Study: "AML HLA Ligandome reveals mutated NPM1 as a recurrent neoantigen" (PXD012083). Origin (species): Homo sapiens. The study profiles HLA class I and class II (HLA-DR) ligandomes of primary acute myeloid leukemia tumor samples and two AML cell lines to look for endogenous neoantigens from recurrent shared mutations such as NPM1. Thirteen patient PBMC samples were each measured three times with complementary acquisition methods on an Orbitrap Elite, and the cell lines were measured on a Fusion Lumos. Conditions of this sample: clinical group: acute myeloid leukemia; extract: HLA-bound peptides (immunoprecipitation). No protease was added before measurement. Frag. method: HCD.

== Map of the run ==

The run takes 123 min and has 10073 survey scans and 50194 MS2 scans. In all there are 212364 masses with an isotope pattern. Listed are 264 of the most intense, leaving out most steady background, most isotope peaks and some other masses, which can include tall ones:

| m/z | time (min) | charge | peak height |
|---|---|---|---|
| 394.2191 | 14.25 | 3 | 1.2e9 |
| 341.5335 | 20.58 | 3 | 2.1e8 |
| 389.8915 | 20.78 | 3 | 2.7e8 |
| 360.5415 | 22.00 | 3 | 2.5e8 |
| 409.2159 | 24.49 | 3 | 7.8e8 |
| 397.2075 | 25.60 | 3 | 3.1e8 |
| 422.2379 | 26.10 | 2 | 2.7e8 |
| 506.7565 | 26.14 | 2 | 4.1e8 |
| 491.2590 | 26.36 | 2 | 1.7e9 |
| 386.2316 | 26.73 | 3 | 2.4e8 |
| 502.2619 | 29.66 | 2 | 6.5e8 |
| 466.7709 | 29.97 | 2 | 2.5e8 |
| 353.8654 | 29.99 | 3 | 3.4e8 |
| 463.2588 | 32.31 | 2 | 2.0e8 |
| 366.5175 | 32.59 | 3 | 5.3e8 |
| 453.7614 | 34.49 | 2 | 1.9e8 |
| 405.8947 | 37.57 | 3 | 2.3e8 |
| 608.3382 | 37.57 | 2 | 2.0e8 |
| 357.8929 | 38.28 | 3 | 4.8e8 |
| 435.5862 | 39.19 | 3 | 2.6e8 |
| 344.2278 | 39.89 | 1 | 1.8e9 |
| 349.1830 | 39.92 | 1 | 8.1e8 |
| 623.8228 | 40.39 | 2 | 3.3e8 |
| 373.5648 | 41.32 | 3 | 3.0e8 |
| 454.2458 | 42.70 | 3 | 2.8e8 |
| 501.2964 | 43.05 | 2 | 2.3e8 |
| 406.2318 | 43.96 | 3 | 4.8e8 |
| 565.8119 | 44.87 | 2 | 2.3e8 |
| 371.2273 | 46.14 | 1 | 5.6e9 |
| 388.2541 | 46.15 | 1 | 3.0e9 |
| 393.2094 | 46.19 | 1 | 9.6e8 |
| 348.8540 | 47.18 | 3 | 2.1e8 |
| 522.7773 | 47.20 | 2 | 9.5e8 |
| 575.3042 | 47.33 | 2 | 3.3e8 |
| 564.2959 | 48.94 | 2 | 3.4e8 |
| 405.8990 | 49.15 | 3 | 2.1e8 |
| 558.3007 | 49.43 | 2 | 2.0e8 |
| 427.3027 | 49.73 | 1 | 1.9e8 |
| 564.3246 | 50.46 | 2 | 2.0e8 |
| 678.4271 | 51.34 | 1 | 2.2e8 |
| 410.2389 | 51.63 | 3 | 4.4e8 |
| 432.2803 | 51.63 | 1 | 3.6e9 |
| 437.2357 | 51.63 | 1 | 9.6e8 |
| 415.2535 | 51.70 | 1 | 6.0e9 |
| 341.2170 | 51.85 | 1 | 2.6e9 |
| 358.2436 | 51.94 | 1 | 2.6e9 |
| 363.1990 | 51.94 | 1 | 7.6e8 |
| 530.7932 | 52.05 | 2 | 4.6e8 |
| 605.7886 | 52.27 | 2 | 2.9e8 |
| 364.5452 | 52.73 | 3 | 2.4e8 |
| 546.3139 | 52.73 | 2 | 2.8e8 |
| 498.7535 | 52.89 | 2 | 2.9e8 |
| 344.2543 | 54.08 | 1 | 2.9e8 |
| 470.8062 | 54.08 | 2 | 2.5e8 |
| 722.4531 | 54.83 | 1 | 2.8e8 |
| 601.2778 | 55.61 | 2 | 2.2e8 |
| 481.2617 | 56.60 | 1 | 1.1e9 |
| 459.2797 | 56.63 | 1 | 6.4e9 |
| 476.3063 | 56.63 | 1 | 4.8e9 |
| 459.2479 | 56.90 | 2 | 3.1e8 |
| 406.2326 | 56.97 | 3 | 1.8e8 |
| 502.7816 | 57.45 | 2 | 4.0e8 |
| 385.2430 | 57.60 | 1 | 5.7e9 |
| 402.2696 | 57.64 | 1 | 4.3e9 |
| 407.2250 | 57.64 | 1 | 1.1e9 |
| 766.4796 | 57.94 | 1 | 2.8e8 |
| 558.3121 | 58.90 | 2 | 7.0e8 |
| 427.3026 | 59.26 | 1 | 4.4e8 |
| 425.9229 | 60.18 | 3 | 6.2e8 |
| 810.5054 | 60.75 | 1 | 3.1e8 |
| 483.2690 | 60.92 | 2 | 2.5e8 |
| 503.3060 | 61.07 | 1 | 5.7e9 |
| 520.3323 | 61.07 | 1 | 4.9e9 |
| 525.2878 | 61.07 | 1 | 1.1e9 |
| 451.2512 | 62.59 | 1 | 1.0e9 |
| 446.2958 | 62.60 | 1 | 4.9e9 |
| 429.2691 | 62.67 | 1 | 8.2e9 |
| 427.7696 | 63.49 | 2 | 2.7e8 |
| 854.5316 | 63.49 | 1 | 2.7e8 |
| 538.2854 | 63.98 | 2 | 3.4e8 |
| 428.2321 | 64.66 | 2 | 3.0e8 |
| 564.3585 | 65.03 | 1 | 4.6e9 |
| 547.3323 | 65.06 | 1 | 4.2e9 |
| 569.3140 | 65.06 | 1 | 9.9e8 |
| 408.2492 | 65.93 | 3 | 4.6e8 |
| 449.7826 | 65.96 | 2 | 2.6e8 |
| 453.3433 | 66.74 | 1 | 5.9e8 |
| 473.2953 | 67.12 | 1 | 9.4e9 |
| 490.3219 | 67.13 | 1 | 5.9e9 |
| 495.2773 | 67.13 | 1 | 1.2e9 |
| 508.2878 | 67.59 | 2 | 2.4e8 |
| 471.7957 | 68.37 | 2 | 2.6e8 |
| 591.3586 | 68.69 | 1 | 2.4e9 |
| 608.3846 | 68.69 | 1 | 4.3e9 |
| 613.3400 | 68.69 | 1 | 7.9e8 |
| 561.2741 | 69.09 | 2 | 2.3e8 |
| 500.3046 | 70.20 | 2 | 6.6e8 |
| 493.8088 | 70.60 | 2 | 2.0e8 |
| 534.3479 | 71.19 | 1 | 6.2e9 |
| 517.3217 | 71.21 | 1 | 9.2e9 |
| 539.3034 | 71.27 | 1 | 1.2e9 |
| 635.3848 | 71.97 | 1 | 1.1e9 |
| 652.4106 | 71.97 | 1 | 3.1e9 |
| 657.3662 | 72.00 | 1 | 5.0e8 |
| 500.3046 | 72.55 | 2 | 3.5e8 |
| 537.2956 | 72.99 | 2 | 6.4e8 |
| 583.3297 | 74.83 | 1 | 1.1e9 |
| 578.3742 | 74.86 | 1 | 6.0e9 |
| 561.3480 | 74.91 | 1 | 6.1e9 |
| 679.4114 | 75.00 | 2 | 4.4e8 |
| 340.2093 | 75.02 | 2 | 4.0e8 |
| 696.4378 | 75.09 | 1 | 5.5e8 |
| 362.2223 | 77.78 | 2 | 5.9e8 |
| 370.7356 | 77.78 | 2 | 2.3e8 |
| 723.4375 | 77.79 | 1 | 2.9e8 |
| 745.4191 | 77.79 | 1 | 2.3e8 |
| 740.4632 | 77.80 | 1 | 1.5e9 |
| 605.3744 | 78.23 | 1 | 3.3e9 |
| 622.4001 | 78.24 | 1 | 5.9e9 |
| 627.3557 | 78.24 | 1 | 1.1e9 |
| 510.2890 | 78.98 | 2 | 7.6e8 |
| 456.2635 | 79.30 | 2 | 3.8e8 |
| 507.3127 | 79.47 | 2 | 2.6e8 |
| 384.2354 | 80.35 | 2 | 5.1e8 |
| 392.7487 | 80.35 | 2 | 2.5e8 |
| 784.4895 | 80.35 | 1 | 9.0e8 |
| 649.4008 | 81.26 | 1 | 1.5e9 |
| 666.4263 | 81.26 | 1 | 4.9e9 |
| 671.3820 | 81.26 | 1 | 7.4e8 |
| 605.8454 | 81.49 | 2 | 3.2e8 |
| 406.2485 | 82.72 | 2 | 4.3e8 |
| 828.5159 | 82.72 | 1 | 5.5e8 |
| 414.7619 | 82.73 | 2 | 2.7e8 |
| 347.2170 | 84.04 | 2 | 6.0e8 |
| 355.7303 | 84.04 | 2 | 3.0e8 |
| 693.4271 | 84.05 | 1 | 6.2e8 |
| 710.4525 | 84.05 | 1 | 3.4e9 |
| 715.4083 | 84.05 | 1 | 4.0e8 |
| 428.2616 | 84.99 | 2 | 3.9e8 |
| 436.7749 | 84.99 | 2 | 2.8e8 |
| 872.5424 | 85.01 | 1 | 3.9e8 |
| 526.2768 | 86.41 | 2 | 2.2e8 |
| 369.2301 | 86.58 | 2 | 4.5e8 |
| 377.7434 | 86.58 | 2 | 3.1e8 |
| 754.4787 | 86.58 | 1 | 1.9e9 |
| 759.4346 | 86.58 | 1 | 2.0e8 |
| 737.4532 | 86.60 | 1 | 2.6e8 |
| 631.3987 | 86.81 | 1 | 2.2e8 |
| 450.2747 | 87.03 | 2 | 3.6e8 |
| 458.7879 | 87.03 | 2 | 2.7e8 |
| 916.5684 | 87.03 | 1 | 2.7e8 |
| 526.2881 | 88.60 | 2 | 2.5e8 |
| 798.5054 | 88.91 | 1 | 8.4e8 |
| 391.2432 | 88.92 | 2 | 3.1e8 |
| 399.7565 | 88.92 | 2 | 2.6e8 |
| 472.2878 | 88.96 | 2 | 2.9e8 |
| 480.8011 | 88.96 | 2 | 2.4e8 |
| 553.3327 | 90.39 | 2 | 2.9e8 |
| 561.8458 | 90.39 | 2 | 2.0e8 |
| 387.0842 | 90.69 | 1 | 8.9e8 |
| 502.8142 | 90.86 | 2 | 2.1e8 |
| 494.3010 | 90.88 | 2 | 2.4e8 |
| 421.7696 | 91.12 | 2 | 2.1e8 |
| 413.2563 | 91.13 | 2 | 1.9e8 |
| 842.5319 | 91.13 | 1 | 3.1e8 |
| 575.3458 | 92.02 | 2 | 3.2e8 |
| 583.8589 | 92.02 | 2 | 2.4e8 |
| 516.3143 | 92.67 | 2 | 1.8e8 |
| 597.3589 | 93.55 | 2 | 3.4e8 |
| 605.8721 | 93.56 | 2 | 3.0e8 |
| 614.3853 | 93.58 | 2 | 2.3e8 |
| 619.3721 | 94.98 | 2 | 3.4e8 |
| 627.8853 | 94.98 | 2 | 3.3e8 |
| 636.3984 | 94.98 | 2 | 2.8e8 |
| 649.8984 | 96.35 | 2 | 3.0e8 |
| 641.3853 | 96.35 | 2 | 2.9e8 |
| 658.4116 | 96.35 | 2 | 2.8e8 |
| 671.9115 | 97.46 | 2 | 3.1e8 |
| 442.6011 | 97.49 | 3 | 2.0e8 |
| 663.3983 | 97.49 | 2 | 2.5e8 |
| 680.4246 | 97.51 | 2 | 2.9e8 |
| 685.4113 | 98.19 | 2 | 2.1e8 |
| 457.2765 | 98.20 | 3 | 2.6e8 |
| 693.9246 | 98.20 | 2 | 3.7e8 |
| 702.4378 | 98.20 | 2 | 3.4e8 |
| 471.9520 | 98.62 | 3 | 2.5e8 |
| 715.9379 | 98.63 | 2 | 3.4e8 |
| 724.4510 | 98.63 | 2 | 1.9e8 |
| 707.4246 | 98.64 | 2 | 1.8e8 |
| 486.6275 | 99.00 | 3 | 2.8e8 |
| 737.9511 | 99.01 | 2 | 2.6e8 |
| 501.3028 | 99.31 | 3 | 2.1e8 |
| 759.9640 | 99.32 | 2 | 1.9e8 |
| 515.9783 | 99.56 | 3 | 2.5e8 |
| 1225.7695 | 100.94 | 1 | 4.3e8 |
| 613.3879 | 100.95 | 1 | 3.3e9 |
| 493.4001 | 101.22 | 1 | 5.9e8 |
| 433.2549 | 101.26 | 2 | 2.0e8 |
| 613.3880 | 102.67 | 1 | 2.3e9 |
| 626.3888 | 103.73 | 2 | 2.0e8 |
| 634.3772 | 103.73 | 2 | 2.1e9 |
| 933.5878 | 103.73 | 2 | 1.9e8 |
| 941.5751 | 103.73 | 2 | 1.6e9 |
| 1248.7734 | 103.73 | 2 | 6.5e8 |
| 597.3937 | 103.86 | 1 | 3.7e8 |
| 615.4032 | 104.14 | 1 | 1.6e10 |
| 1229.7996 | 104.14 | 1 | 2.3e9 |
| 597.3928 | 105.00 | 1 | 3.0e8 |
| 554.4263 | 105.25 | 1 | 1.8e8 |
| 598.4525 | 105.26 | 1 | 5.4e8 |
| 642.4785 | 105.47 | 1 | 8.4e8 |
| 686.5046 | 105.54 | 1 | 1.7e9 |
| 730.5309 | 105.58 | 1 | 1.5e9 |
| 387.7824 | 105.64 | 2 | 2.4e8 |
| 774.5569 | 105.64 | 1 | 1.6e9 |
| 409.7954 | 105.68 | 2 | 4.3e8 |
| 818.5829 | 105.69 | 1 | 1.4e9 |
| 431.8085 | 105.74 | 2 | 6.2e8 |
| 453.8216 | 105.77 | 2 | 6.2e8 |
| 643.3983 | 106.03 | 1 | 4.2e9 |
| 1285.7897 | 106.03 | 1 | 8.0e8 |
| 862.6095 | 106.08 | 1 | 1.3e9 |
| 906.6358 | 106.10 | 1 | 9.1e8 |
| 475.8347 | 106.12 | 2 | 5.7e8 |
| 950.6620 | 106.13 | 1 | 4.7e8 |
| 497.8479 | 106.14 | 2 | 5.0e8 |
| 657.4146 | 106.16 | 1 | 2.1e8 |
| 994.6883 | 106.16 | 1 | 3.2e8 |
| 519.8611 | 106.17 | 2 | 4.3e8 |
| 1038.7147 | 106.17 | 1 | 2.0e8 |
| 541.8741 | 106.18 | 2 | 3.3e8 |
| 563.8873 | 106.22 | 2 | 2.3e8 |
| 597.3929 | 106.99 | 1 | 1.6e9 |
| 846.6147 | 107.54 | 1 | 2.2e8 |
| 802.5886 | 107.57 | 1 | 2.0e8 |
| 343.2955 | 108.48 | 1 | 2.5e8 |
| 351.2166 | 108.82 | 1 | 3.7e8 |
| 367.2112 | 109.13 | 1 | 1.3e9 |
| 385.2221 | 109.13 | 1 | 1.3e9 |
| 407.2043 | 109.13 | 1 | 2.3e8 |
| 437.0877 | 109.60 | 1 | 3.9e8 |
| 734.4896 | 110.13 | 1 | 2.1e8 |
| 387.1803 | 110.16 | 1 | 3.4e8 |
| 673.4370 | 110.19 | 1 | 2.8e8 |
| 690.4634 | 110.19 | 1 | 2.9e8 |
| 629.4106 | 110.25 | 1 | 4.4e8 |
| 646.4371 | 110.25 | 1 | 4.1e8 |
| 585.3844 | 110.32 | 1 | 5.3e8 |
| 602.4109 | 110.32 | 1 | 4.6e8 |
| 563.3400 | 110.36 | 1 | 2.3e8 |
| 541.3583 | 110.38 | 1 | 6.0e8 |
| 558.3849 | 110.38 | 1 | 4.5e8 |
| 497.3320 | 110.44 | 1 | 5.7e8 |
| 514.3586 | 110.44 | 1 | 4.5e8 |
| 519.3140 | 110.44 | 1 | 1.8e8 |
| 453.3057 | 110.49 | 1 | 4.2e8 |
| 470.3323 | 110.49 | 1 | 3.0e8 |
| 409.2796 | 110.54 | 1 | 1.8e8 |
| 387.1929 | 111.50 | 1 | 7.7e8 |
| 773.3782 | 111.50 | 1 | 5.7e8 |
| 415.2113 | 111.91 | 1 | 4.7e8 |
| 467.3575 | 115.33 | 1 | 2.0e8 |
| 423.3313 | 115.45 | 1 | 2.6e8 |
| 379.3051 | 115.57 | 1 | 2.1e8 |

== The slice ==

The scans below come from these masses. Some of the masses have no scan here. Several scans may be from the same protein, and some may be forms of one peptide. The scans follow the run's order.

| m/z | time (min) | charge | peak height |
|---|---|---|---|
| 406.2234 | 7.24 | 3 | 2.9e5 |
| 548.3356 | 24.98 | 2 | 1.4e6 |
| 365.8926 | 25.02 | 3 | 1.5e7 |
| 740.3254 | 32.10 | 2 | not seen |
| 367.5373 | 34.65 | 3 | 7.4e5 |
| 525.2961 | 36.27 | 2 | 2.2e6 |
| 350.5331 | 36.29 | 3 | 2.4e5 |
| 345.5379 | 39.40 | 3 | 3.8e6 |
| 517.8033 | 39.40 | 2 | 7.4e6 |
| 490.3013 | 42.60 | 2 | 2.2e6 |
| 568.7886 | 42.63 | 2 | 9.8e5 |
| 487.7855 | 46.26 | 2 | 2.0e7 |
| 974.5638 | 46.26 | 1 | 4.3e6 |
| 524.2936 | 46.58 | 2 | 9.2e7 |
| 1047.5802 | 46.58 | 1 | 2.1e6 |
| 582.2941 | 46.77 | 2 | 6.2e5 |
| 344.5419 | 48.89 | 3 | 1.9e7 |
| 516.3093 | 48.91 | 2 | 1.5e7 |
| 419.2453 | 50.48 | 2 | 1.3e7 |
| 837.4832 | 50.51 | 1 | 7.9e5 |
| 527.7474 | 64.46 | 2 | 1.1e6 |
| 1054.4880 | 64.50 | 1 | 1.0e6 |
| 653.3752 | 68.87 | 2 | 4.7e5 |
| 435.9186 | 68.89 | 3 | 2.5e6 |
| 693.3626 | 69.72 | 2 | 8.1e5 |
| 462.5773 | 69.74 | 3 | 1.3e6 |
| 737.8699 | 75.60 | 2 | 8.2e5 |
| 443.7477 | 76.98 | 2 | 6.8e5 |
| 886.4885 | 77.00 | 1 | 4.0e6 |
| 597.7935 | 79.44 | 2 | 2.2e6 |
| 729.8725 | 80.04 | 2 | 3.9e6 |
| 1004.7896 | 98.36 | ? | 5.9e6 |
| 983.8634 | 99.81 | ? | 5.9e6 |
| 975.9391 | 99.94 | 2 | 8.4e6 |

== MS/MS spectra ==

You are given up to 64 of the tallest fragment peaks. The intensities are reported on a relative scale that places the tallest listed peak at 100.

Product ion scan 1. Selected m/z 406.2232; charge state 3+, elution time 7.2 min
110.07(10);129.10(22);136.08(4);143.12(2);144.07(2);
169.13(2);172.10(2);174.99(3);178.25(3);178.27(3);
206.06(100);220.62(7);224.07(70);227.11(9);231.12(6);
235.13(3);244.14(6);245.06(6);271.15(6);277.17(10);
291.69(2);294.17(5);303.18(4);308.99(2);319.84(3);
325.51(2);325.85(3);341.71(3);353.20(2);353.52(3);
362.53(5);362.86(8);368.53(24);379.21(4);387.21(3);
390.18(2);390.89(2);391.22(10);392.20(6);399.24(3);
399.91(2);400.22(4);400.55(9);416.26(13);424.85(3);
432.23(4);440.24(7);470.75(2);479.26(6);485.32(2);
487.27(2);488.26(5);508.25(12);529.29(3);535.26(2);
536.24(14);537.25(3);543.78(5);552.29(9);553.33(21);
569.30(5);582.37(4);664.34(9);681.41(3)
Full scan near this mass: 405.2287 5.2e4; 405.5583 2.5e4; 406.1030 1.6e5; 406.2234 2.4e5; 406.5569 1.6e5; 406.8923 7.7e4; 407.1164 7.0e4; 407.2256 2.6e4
Rank 1: SRYEKHRQL
Assignment confidence: 90%
Fragment ions: 110.07: imm H; 136.08: imm Y; 227.11: b2-NH3; 244.14: b2; 277.17: y4^2+; 379.21: a3; 390.18: b3-NH3; 392.20: b6-H2O^2+; 399.24: y3-NH3; 400.22: p-H2O^3+; 400.55: p-NH3^3+; 416.26: y3; 470.75: b7-NH3^2+; 479.26: b7^2+; 487.27: y7^2+; 508.25: a4; 536.24: b4; 553.33: y4; 664.34: b5; 681.41: y5

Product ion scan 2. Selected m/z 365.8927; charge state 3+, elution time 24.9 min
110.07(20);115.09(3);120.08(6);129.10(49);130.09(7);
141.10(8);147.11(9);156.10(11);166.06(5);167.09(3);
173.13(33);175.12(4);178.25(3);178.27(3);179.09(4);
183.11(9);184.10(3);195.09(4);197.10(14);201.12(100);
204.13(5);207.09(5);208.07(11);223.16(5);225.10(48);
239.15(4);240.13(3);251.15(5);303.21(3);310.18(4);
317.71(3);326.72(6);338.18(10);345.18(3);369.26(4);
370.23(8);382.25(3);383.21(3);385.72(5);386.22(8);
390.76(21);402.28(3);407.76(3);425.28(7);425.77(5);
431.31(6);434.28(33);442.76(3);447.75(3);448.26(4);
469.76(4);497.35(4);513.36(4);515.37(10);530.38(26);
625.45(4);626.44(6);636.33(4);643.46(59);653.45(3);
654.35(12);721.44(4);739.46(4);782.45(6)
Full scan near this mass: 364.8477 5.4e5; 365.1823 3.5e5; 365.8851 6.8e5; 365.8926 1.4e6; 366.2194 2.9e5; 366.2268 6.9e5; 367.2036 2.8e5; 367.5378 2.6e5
Rank 1: DISHLVRKK
Assignment confidence: 99%
Fragment ions: 110.07: imm H; 129.10: y1-H2O; 130.09: y1-NH3; 147.11: y1; 197.10: int. SH-CO; 201.12: a2; 207.09: int. SH-H2O; 223.16: int. HL-CO; 225.10: int. SH; 251.15: int. HL; 338.18: int. ISH; 369.26: int. LVR; 382.25: y6-NH3^2+; 390.76: y6^2+; 425.28: y7-H2O^2+; 425.77: y7-NH3^2+; 431.31: y3; 434.28: y7^2+; 497.35: int. LVRK; 513.36: y4-NH3; 530.38: y4; 626.44: y5-NH3; 643.46: y5

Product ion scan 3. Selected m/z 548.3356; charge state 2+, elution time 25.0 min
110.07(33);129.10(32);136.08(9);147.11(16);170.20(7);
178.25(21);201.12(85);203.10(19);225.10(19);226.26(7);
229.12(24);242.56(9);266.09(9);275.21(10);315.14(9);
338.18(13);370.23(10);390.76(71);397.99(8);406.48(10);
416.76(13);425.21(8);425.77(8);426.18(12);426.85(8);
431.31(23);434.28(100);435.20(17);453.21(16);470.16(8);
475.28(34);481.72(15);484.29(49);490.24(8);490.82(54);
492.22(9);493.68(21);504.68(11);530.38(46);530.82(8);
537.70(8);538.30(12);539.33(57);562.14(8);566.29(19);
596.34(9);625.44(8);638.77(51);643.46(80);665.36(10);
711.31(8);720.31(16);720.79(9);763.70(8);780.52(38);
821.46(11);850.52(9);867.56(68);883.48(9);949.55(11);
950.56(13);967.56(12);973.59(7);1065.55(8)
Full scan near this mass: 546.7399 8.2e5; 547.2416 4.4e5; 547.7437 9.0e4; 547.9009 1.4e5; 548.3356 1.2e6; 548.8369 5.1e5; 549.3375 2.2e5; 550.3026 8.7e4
The same neutral mass as scan 2, in a different charge state and at about the same time. The peaks in common include that scan's y1, y3, y4, y5, y6^2+ and y7^2+.
Rank 1: DISHLVRKK
Assignment confidence: 99%
Fragment ions: 110.07: imm H; 129.10: y1-H2O; 147.11: y1; 201.12: a2; 225.10: int. SH; 229.12: b2; 275.21: y2; 338.18: int. ISH; 390.76: y6^2+; 425.21: a4; 425.77: y7-NH3^2+; 431.31: y3; 434.28: y7^2+; 435.20: b4-H2O; 453.21: b4; 475.28: b8^2+; 490.82: y8^2+; 530.38: y4; 538.30: a5; 539.33: p-H2O^2+; 566.29: b5; 643.46: y5; 665.36: b6; 780.52: y6; 821.46: b7; 850.52: y7-NH3; 867.56: y7; 949.55: b8; 950.56: b8 M+1

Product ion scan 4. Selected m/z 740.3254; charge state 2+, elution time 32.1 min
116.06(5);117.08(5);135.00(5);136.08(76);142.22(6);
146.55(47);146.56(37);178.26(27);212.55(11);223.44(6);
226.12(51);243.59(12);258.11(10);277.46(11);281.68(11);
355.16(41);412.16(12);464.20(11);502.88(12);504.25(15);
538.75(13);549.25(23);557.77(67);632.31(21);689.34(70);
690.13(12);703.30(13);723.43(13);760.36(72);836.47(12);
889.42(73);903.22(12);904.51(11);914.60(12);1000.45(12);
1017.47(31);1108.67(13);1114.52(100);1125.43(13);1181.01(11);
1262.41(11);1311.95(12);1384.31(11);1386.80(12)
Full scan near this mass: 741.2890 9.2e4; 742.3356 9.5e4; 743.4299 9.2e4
Rank 1: DSYPQEAGGATGGNR
Assignment confidence: 99%
Fragment ions: 136.08: imm Y; 226.12: int. PQ; 258.11: int. QE; 355.16: int. PQE; 504.25: y5; 549.25: y12-NH3^2+; 557.77: y12^2+; 632.31: y7; 689.34: y8; 760.36: y9; 889.42: y10; 1000.45: y11-NH3; 1017.47: y11; 1114.52: y12

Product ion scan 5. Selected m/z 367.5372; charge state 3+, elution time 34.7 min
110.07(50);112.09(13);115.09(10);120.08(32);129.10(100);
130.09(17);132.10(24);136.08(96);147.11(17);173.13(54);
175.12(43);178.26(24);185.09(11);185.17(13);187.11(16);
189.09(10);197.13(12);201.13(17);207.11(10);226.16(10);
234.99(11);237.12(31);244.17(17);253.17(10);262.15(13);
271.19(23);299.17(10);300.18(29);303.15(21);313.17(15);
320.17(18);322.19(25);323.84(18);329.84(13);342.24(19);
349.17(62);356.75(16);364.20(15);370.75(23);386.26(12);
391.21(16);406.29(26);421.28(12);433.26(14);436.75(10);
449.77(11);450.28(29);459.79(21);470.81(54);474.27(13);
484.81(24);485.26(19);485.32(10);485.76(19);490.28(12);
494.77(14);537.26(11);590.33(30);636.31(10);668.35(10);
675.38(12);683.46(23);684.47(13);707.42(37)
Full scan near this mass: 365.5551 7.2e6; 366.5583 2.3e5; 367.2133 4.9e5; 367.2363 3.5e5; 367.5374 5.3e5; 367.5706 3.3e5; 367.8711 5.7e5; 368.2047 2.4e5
Rank 1: YRLGHRADL
Assignment confidence: 98%
Fragment ions: 110.07: imm H; 112.09: imm R-NH3; 132.10: y1; 136.08: imm Y; 303.15: b2-NH3; 320.17: b2; 391.21: y7^2+; 433.26: b3; 474.27: y4; 485.26: b8^2+; 485.76: b8^2+ M+1; 490.28: b4; 668.35: y6

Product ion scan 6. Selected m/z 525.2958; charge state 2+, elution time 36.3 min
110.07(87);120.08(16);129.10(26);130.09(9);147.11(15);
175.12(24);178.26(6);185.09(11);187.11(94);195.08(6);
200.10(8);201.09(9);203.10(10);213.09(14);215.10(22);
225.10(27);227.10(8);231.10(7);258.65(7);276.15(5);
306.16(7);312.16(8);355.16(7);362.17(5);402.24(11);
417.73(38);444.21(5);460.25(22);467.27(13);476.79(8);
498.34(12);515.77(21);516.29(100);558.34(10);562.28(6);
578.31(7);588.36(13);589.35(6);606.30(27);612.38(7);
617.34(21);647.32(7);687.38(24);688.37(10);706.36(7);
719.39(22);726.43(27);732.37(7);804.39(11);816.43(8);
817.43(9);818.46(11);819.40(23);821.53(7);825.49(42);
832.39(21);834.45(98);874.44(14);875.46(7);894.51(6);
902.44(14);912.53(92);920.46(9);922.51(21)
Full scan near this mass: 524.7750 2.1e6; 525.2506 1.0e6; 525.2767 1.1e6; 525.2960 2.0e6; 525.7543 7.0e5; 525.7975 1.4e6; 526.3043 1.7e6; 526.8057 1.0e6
Rank 1: HSVNNPILR
Assignment confidence: 99%
Fragment ions: 110.07: imm H; 175.12: y1; 225.10: b2; 306.16: b3-H2O; 498.34: y4; 516.29: p-H2O^2+; 612.38: y5; 726.43: y6; 825.49: y7; 894.51: y8-H2O; 912.53: y8
Likely co-fragmented peptide: DVFERPSAK/2 at m/z 524.77, with 147.11: y1; 215.10: b2; 362.17: b3; 402.24: y4; 558.34: y5; 647.32: b5; 687.38: y6; 834.45: y7; 902.44: b8

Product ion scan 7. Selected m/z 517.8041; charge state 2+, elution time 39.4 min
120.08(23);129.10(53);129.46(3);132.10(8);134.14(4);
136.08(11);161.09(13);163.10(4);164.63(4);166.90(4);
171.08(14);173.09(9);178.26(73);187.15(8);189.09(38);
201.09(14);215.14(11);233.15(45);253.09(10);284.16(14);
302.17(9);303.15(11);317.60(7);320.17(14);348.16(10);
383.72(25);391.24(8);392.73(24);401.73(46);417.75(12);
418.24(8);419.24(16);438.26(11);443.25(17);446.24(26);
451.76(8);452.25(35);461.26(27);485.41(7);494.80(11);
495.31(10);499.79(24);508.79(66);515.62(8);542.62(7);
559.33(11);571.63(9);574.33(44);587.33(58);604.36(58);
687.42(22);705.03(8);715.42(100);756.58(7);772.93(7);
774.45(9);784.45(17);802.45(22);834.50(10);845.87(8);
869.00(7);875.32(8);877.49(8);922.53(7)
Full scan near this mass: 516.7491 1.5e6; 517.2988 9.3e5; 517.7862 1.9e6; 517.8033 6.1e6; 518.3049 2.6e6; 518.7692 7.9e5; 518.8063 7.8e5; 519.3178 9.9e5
Rank 1: YRVPAKSTL
Assignment confidence: 99%
Fragment ions: 132.10: y1; 136.08: imm Y; 215.14: y2-H2O; 233.15: y2; 302.17: y3-H2O; 303.15: b2-NH3; 320.17: b2; 391.24: a3; 392.73: b7-H2O^2+; 401.73: b7^2+; 419.24: b3; 443.25: b8-H2O^2+; 452.25: b8^2+; 559.33: a5; 587.33: b5; 715.42: b6; 784.45: b7-H2O; 802.45: b7

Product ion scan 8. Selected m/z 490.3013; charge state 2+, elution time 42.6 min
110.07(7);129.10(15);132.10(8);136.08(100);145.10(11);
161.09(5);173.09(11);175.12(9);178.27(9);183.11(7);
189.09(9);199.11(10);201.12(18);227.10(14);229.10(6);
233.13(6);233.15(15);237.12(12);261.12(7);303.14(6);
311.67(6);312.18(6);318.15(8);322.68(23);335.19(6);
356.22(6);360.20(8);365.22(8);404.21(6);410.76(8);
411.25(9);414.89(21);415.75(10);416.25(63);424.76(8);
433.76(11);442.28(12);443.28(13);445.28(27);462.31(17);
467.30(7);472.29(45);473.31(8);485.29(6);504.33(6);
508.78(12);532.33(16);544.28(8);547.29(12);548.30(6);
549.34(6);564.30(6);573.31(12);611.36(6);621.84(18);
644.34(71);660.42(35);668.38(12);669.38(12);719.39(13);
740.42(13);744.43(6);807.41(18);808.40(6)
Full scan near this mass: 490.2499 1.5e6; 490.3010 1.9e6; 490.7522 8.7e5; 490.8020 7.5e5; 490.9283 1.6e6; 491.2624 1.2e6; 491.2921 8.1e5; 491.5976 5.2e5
Rank 1: YRIVKSTL
Assignment confidence: 85%
Fragment ions: 132.10: y1; 136.08: imm Y; 233.15: y2; 303.14: b2-NH3; 365.22: b6-H2O^2+; 415.75: b7-H2O^2+; 416.25: int. VKST; 424.76: b7^2+; 504.33: a4; 532.33: b4; 660.42: b5

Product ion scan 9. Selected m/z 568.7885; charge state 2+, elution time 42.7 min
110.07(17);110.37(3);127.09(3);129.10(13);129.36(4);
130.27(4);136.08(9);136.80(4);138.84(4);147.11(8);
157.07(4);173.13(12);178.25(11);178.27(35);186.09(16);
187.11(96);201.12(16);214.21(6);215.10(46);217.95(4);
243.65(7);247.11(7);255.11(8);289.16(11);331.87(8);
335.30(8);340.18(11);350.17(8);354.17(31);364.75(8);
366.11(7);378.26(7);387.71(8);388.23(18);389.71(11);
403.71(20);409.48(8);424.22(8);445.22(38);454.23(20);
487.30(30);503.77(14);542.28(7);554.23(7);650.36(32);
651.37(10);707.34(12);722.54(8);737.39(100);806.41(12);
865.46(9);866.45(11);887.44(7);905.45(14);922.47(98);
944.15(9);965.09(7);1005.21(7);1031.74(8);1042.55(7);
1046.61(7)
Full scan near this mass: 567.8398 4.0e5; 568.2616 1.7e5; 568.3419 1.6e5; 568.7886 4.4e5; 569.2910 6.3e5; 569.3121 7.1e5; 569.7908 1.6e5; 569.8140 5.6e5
Rank 1: DVGQSYVVNR
Assignment confidence: 99%
Fragment ions: 136.08: imm Y; 186.09: int. GQ; 187.11: a2; 215.10: b2; 289.16: y2; 350.17: int. SYV; 388.23: y3; 424.22: y7-H2O^2+; 487.30: y4; 650.36: y5; 737.39: y6; 865.46: y7; 905.45: y8-NH3; 922.47: y8

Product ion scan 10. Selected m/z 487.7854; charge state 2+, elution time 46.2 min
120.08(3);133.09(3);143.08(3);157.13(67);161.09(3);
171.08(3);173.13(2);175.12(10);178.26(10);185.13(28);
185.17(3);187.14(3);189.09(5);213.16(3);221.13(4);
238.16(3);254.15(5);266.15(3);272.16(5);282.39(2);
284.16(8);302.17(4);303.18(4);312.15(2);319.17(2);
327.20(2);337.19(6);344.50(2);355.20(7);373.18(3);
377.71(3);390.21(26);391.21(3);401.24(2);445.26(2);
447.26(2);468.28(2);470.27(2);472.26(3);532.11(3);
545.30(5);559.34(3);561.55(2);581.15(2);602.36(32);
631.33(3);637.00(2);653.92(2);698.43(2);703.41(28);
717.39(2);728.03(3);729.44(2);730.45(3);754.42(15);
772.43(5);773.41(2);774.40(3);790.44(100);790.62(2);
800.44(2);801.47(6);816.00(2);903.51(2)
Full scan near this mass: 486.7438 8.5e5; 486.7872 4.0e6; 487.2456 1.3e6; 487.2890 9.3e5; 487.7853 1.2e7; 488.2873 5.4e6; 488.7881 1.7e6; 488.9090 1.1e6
Rank 1: ALSTIVSQR
Assignment confidence: 99%
Fragment ions: 157.13: a2; 161.09: int. ST-CO; 171.08: int. ST-H2O; 175.12: y1; 185.13: b2; 189.09: int. ST; 213.16: int. IV; 254.15: b3-H2O; 272.16: b3; 284.16: int. LST-H2O; 302.17: int. LST; 303.18: y2; 355.20: b4-H2O; 373.18: y3-NH3; 390.21: y3; 401.24: int. STIV; 468.28: b5-H2O; 472.26: y4-NH3; 602.36: y5; 703.41: y6; 772.43: y7-H2O; 773.41: y7-NH3; 790.44: y7

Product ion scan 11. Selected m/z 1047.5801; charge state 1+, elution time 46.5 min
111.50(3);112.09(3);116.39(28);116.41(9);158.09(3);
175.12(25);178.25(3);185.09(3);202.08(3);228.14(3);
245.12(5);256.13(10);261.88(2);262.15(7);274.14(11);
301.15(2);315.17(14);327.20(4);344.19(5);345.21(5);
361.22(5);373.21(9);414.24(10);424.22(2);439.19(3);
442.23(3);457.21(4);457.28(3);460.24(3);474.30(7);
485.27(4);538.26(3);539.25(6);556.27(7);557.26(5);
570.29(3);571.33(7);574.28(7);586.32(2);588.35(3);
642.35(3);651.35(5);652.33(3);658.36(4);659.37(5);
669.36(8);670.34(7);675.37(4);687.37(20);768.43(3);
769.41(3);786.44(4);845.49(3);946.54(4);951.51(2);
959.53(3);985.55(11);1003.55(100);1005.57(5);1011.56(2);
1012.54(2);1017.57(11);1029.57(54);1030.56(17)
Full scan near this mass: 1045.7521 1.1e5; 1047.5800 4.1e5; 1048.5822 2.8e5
Rank 1: TNSLGTIVSR
Assignment confidence: 99%
Fragment ions: 112.09: imm R-NH3; 175.12: y1; 262.15: y2; 315.17: int. NSL; 361.22: y3; 474.30: y4; 556.27: b6-H2O; 557.26: b6-NH3; 574.28: b6; 659.37: a7; 669.36: b7-H2O; 670.34: b7-NH3; 687.37: b7; 768.43: b8-H2O; 769.41: b8-NH3; 786.44: b8; 946.54: y9; 1029.57: p-H2O; 1030.56: p-NH3

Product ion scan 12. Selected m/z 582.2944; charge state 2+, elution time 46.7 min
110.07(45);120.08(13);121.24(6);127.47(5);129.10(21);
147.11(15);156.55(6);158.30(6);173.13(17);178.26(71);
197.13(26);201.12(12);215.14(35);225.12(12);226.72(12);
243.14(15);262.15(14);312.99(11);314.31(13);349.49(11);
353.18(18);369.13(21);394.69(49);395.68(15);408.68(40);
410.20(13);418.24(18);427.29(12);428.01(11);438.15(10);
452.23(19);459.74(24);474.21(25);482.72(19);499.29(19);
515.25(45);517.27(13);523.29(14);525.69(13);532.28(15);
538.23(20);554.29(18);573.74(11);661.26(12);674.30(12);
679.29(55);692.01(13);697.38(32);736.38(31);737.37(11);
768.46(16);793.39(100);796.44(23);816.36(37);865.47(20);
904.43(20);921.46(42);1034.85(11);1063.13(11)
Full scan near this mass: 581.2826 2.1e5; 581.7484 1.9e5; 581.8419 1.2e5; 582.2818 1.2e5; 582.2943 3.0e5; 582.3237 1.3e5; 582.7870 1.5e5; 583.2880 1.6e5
Rank 1: ELQGGFNGVSR
Assignment confidence: 98%
Fragment ions: 120.08: imm F; 215.14: a2; 225.12: b2-H2O; 243.14: b2; 262.15: y2; 353.18: b3-H2O; 410.20: b4-H2O; 418.24: y4; 452.23: y9-H2O^2+; 515.25: y5-NH3; 532.28: y5; 736.38: y7; 793.39: y8; 904.43: y9-NH3; 921.46: y9

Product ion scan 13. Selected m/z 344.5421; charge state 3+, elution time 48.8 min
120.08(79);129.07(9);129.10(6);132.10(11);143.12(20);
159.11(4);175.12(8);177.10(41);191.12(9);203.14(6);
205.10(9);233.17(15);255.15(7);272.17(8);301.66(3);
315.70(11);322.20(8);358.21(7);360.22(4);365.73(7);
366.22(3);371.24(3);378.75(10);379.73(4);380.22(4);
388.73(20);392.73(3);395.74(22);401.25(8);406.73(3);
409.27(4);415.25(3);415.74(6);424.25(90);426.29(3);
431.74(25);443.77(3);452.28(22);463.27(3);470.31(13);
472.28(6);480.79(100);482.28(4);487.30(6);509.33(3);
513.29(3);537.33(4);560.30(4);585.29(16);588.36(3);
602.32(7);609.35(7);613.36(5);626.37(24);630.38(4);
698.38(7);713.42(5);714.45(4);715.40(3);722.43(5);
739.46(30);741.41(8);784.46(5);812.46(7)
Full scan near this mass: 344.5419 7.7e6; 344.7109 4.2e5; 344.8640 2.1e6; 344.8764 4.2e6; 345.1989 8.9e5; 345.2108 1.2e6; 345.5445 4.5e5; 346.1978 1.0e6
Rank 1: AGFLRRQAL
Assignment confidence: 99%
Fragment ions: 120.08: imm F; 129.07: b2; 132.10: y1; 177.10: int. GF-CO; 203.14: y2; 205.10: int. GF; 322.20: y5^2+; 378.75: y6^2+; 406.73: b7-NH3^2+; 415.25: b7^2+; 426.29: int. LRR; 443.77: y7-NH3^2+; 452.28: y7^2+; 472.28: y8-NH3^2+; 480.79: y8^2+; 487.30: y4; 626.37: y5-NH3; 739.46: y6-NH3; 812.46: b7-NH3

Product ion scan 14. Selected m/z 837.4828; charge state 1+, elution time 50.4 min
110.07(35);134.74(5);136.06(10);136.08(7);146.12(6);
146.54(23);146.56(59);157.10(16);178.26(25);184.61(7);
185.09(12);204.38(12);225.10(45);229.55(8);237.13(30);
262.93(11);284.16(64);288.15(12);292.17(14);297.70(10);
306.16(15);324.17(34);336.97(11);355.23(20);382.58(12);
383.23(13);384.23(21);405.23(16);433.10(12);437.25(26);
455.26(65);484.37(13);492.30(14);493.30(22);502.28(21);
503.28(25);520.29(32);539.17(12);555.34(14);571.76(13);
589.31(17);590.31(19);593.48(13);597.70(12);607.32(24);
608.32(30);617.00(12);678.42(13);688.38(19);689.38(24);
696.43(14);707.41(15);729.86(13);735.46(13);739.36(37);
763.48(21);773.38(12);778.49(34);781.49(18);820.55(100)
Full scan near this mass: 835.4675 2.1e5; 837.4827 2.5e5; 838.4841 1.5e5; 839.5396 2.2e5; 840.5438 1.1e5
Rank 1: SPVVHSVL
Assignment confidence: 95%
Fragment ions: 110.07: imm H; 157.10: a2; 185.09: b2; 284.16: b3; 306.16: int. VHS-H2O; 324.17: int. VHS; 355.23: a4; 383.23: b4; 437.25: y4-H2O; 455.26: y4; 492.30: a5; 502.28: b5-H2O; 520.29: b5; 589.31: b6-H2O; 607.32: b6; 688.38: b7-H2O

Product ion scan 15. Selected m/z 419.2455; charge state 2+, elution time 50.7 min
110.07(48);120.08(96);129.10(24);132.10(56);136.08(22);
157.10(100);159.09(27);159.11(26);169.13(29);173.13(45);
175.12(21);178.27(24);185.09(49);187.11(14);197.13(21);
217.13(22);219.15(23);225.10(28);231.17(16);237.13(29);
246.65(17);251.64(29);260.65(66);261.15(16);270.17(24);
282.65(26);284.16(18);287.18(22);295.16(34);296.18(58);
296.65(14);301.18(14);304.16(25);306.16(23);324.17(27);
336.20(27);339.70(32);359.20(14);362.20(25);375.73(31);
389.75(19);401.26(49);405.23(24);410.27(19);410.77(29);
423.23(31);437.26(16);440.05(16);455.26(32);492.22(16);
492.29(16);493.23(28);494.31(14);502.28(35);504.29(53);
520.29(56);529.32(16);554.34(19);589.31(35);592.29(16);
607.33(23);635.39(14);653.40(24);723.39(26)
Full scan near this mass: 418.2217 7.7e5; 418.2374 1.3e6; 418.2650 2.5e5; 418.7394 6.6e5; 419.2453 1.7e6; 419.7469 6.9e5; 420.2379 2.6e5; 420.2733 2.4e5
The same neutral mass as scan 14, in a different charge state and at about the same time. Shared peaks include scan 14's b2, b3, b5, b6 and y4.
Rank 1: SPVVHSVL
Assignment confidence: 99%
Fragment ions: 110.07: imm H; 132.10: y1; 157.10: a2; 185.09: b2; 231.17: y2; 251.64: b5-H2O^2+; 260.65: b5^2+; 284.16: b3; 295.16: b6-H2O^2+; 304.16: b6^2+; 306.16: int. VHS-H2O; 324.17: int. VHS; 336.20: int. VVH; 375.73: y7^2+; 423.23: int. VVHS; 437.26: y4-H2O; 455.26: y4; 492.29: a5; 502.28: b5-H2O; 520.29: b5; 554.34: y5; 589.31: b6-H2O; 607.33: b6; 635.39: y6-H2O; 653.40: y6

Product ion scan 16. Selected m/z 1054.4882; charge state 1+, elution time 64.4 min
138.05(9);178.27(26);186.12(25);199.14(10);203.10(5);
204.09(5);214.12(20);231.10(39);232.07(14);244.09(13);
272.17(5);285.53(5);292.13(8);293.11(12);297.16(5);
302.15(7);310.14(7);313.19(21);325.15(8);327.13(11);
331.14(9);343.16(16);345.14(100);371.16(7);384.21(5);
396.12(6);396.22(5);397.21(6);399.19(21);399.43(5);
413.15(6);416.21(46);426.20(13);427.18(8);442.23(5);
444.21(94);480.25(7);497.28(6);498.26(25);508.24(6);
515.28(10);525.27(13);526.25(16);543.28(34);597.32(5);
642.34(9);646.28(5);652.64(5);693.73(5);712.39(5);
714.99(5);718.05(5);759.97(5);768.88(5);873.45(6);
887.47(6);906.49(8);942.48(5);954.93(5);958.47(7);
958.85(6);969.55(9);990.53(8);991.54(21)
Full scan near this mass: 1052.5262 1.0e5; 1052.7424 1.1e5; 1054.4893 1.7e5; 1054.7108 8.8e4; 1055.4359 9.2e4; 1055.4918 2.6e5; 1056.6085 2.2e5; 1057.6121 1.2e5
Rank 1: TENVVVCQY
Assignment confidence: 99%
Fragment ions: 186.12: int. NV-CO; 199.14: int. VV; 203.10: a2; 214.12: int. NV; 231.10: b2; 232.07: int. CQ; 244.09: int. EN; 292.13: y2-H2O; 302.15: int. VVC; 310.14: y2; 313.19: int. NVV; 325.15: int. ENV-H2O; 331.14: int. VCQ; 343.16: int. ENV; 345.14: b3; 413.15: y3; 416.21: a4; 426.20: b4-H2O; 427.18: b4-NH3; 444.21: b4; 515.28: a5; 525.27: b5-H2O; 526.25: b5-NH3; 543.28: b5; 642.34: b6

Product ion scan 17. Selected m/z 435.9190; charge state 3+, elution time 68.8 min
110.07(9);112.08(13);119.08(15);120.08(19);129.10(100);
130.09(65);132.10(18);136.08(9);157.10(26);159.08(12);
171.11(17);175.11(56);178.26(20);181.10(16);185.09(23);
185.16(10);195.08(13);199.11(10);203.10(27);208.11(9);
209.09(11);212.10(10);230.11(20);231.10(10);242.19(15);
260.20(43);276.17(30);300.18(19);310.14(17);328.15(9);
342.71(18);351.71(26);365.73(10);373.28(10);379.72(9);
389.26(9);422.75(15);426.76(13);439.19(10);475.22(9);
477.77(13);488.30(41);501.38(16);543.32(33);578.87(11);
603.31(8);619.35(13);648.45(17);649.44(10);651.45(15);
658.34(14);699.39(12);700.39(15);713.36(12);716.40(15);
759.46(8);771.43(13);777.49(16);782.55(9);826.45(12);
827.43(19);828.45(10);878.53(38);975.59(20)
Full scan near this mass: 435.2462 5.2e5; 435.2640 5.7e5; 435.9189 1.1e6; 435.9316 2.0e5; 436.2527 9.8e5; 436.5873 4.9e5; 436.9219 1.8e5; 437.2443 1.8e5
Rank 1: TTQPTEFKIKL
Assignment confidence: 99%
Fragment ions: 120.08: imm F; 132.10: y1; 175.11: a2; 185.09: b2-H2O; 203.10: b2; 242.19: y2-H2O; 260.20: y2; 310.14: int. PTE-H2O; 328.15: int. PTE; 373.28: y3; 389.26: int. FKI; 488.30: y8^2+; 501.38: y4; 543.32: y9-H2O^2+; 648.45: y5; 716.40: int. PTEFKI; 777.49: y6; 878.53: y7; 975.59: y8

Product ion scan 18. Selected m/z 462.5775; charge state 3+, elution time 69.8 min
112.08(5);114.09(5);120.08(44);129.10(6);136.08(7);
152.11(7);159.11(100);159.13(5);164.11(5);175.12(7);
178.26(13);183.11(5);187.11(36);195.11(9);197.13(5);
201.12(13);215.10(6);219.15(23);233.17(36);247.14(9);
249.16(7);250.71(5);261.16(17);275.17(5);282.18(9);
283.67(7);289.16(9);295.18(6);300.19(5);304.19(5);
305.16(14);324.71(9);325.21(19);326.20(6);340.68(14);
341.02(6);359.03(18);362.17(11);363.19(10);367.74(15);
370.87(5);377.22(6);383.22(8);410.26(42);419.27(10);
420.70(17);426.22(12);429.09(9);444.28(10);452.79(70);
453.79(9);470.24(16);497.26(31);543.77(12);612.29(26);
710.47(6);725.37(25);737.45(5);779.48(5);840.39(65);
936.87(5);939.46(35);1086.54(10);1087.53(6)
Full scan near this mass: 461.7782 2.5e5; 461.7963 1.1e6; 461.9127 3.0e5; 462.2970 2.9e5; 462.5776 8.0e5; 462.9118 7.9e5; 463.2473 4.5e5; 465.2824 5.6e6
Rank 1: SVIFVDLDAHNR
Assignment confidence: 99%
Fragment ions: 120.08: imm F; 159.11: a2; 175.12: y1; 187.11: b2; 215.10: int. VD; 219.15: int. FV-CO; 233.17: int. IF-CO; 247.14: int. FV; 261.16: int. IF; 282.18: b3-H2O; 289.16: y2; 300.19: b3; 362.17: int. FVD; 363.19: y6^2+; 420.70: y7^2+; 426.22: y3; 470.24: y8^2+; 497.26: y4; 543.77: y9^2+; 612.29: y5; 725.37: y6; 840.39: y7; 939.46: y8; 1086.54: y9

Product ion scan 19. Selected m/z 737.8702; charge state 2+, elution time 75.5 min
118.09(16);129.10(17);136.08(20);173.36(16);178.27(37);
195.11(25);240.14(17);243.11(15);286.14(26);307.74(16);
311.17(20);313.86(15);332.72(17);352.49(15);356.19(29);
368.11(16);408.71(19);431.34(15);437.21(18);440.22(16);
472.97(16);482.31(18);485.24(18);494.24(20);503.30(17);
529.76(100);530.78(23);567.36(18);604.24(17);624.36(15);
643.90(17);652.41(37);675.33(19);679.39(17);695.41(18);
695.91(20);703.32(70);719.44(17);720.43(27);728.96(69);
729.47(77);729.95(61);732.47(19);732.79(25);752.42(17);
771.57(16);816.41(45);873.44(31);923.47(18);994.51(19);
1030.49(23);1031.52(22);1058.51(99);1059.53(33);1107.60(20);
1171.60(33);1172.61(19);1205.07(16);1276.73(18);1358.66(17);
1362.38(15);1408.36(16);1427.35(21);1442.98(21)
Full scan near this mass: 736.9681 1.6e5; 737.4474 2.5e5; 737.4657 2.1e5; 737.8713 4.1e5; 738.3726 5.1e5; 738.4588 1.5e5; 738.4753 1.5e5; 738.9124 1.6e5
Rank 1: RM[+15.9949]ENGVLGNALEGV
Assignment confidence: 98%
Fragment ions: 118.09: y1; 243.11: int. GNA; 286.14: y3-H2O; 356.19: int. LGNA; 408.71: b7^2+; 437.21: b8^2+; 494.24: b9^2+; 529.76: b10^2+; 675.33: a6; 703.32: b6; 816.41: b7; 873.44: b8; 923.47: b9-CH4SO; 994.51: b10-CH4SO; 1058.51: b10; 1107.60: b11-CH4SO; 1171.60: b11

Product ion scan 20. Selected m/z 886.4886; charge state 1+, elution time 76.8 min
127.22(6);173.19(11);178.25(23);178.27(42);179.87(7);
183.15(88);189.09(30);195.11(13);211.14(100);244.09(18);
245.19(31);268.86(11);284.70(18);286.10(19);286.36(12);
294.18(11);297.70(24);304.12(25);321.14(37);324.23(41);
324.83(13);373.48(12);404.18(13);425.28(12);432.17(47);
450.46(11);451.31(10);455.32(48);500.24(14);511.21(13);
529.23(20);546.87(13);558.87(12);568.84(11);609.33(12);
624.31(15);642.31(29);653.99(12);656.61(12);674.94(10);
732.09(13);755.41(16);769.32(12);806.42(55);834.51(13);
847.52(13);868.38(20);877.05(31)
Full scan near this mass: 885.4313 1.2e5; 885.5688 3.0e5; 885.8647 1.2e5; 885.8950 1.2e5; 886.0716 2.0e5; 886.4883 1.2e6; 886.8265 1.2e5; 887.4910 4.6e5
Rank 1: TSDQPILL
Assignment confidence: 99%
Fragment ions: 189.09: b2; 245.19: y2; 304.12: b3; 324.23: int. PIL; 404.18: a4; 432.17: b4; 455.32: y4; 511.21: b5-H2O; 529.23: b5; 624.31: b6-H2O; 642.31: b6; 755.41: b7

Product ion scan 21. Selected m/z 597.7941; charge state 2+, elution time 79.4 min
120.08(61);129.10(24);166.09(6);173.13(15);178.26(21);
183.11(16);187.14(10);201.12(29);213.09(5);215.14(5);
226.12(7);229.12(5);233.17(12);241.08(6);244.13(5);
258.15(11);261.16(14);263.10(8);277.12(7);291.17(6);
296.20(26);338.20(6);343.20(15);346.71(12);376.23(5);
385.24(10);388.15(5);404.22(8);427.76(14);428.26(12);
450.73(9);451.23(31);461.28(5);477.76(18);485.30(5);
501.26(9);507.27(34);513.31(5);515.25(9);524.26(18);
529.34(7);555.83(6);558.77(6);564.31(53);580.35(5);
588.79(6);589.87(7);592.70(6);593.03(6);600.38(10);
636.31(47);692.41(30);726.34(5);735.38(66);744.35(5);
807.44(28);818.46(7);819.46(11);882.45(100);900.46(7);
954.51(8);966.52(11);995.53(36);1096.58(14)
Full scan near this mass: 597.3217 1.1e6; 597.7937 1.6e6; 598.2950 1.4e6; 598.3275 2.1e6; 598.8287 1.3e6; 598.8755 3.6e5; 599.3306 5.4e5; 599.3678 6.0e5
Rank 1: [-17.0265]-QEFDKLREF
Assignment confidence: 99%
Fragment ions: 120.08: imm F; 166.09: y1; 213.09: a2; 241.08: b2; 244.13: int. DK; 263.10: int. FD; 277.12: y2-H2O; 338.20: y5-NH3^2+; 346.71: y5^2+; 388.15: b3; 404.22: y6^2+; 450.73: b7^2+; 451.23: y3; 477.76: y7^2+; 515.25: b8^2+; 564.31: y4; 588.79: p-H2O^2+; 692.41: y5; 726.34: b6-H2O; 744.35: b6; 807.44: y6; 882.45: b7-H2O; 900.46: b7; 954.51: y7

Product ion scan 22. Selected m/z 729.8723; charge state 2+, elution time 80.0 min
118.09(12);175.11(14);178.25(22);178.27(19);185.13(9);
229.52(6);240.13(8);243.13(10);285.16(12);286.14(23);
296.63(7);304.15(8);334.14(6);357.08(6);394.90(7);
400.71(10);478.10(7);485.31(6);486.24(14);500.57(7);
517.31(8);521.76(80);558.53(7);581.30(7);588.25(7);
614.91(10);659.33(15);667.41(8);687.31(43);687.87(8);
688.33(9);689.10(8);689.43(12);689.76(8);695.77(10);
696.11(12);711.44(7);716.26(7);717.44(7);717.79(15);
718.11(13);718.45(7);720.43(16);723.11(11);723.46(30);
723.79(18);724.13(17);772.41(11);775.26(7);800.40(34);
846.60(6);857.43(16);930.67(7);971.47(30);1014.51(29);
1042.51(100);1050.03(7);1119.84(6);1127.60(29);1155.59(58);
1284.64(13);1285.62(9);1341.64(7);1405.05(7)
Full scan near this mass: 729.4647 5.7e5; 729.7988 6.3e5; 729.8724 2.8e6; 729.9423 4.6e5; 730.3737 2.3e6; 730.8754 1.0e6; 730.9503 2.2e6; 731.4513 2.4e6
Relative to scan 19, the neutral mass is about 16.00 Da lighter. Recurring here: that scan's y1. Moved by the same mass, divided by the ion's charge: scan 19's b6 to 687.31, b7 to 800.40, b7^2+ to 400.71, b8 to 857.43, b9^2+ to 486.24.
Rank 1: RMENGVLGNALEGV
Assignment confidence: 99%
Fragment ions: 118.09: y1; 175.11: y2; 185.13: int. AL; 243.13: int. LE; 285.16: int. LGN; 286.14: y3-H2O; 304.15: y3; 400.71: b7^2+; 486.24: b9^2+; 521.76: b10^2+; 588.25: b5; 659.33: y7; 687.31: b6; 772.41: y8; 800.40: b7; 857.43: b8; 971.47: b9; 1014.51: a10; 1042.51: b10; 1127.60: a11; 1155.59: b11; 1284.64: b12; 1285.62: y13-NH3; 1341.64: b13

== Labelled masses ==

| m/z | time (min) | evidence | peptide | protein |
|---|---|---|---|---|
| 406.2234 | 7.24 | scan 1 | SRYEKHRQL | NIPBL |
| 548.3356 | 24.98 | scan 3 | DISHLVRKK | NASP |
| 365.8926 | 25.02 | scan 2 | DISHLVRKK | NASP |
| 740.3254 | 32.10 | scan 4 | DSYPQEAGGATGGNR | NIPBL |
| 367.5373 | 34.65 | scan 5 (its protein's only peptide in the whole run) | YRLGHRADL | TCF19 (rests on one peptide) |
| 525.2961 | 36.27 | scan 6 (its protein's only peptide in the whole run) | HSVNNPILR | MAPKAPK5 (rests on one peptide) |
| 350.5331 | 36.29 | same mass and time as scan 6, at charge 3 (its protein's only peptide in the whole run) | HSVNNPILR | MAPKAPK5 (rests on one peptide) |
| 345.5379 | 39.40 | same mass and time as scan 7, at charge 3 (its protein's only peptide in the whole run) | YRVPAKSTL | TTC4 (rests on one peptide) |
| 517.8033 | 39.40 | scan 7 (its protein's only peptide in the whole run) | YRVPAKSTL | TTC4 (rests on one peptide) |
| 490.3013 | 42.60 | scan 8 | YRIVKSTL | PHKB |
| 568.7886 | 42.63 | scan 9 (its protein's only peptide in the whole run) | DVGQSYVVNR | PFKFB4 (rests on one peptide) |
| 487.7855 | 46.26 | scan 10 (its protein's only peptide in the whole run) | ALSTIVSQR | CENPW (rests on one peptide) |
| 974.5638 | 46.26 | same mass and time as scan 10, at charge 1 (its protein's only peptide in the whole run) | ALSTIVSQR | CENPW (rests on one peptide) |
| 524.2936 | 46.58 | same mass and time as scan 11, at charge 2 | TNSLGTIVSR | CNTN3 |
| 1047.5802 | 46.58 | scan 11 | TNSLGTIVSR | CNTN3 |
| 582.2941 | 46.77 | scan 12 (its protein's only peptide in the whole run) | ELQGGFNGVSR | USP3 (rests on one peptide) |
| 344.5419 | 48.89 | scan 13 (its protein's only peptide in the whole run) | AGFLRRQAL | SLC1A4 (rests on one peptide) |
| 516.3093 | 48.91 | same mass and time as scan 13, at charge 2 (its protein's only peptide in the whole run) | AGFLRRQAL | SLC1A4 (rests on one peptide) |
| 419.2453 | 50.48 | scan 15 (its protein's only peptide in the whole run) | SPVVHSVL | ADGRG5 (rests on one peptide) |
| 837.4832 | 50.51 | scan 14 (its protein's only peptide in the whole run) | SPVVHSVL | ADGRG5 (rests on one peptide) |
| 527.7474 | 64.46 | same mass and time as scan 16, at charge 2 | TENVVVCQY | GTF2A1 |
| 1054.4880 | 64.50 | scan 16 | TENVVVCQY | GTF2A1 |
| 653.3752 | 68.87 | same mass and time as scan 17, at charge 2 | TTQPTEFKIKL | POLDIP3 |
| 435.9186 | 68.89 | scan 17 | TTQPTEFKIKL | POLDIP3 |
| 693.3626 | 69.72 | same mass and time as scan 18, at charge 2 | SVIFVDLDAHNR | PHKB |
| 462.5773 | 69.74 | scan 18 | SVIFVDLDAHNR | PHKB |
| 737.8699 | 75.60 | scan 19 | RM[+15.9949]ENGVLGNALEGV | NASP |
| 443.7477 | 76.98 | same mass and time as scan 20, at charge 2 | TSDQPILL | POLDIP3 |
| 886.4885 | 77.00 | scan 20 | TSDQPILL | POLDIP3 |
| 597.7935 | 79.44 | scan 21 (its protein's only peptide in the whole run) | [-17.0265]-QEFDKLREF | TRIM35 (rests on one peptide) |
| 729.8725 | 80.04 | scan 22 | RMENGVLGNALEGV | NASP |
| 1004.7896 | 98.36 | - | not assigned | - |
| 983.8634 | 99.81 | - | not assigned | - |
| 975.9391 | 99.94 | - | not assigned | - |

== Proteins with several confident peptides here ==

- Scans 1 and 4: 2 peptides of Nipped-B-like protein (NIPBL, Q6KC79). These scans cover residues 508-522 and 1443-1451 of its 2804 residues.
- Scans 2, 3, 19 and 22: 2 peptides of Nuclear autoantigenic sperm protein (NASP, P49321). These scans cover residues 100-113 and 711-719 of its 788 residues.
- Scans 8 and 18: 2 peptides of Phosphorylase b kinase regulatory subunit beta (PHKB, Q93100). These scans cover residues 53-60 and 263-274 of its 1093 residues.
- Scans 17 and 20: 2 peptides of Polymerase delta-interacting protein 3 (POLDIP3, Q9BY77). These scans cover residues 356-363 and 411-421 of its 421 residues.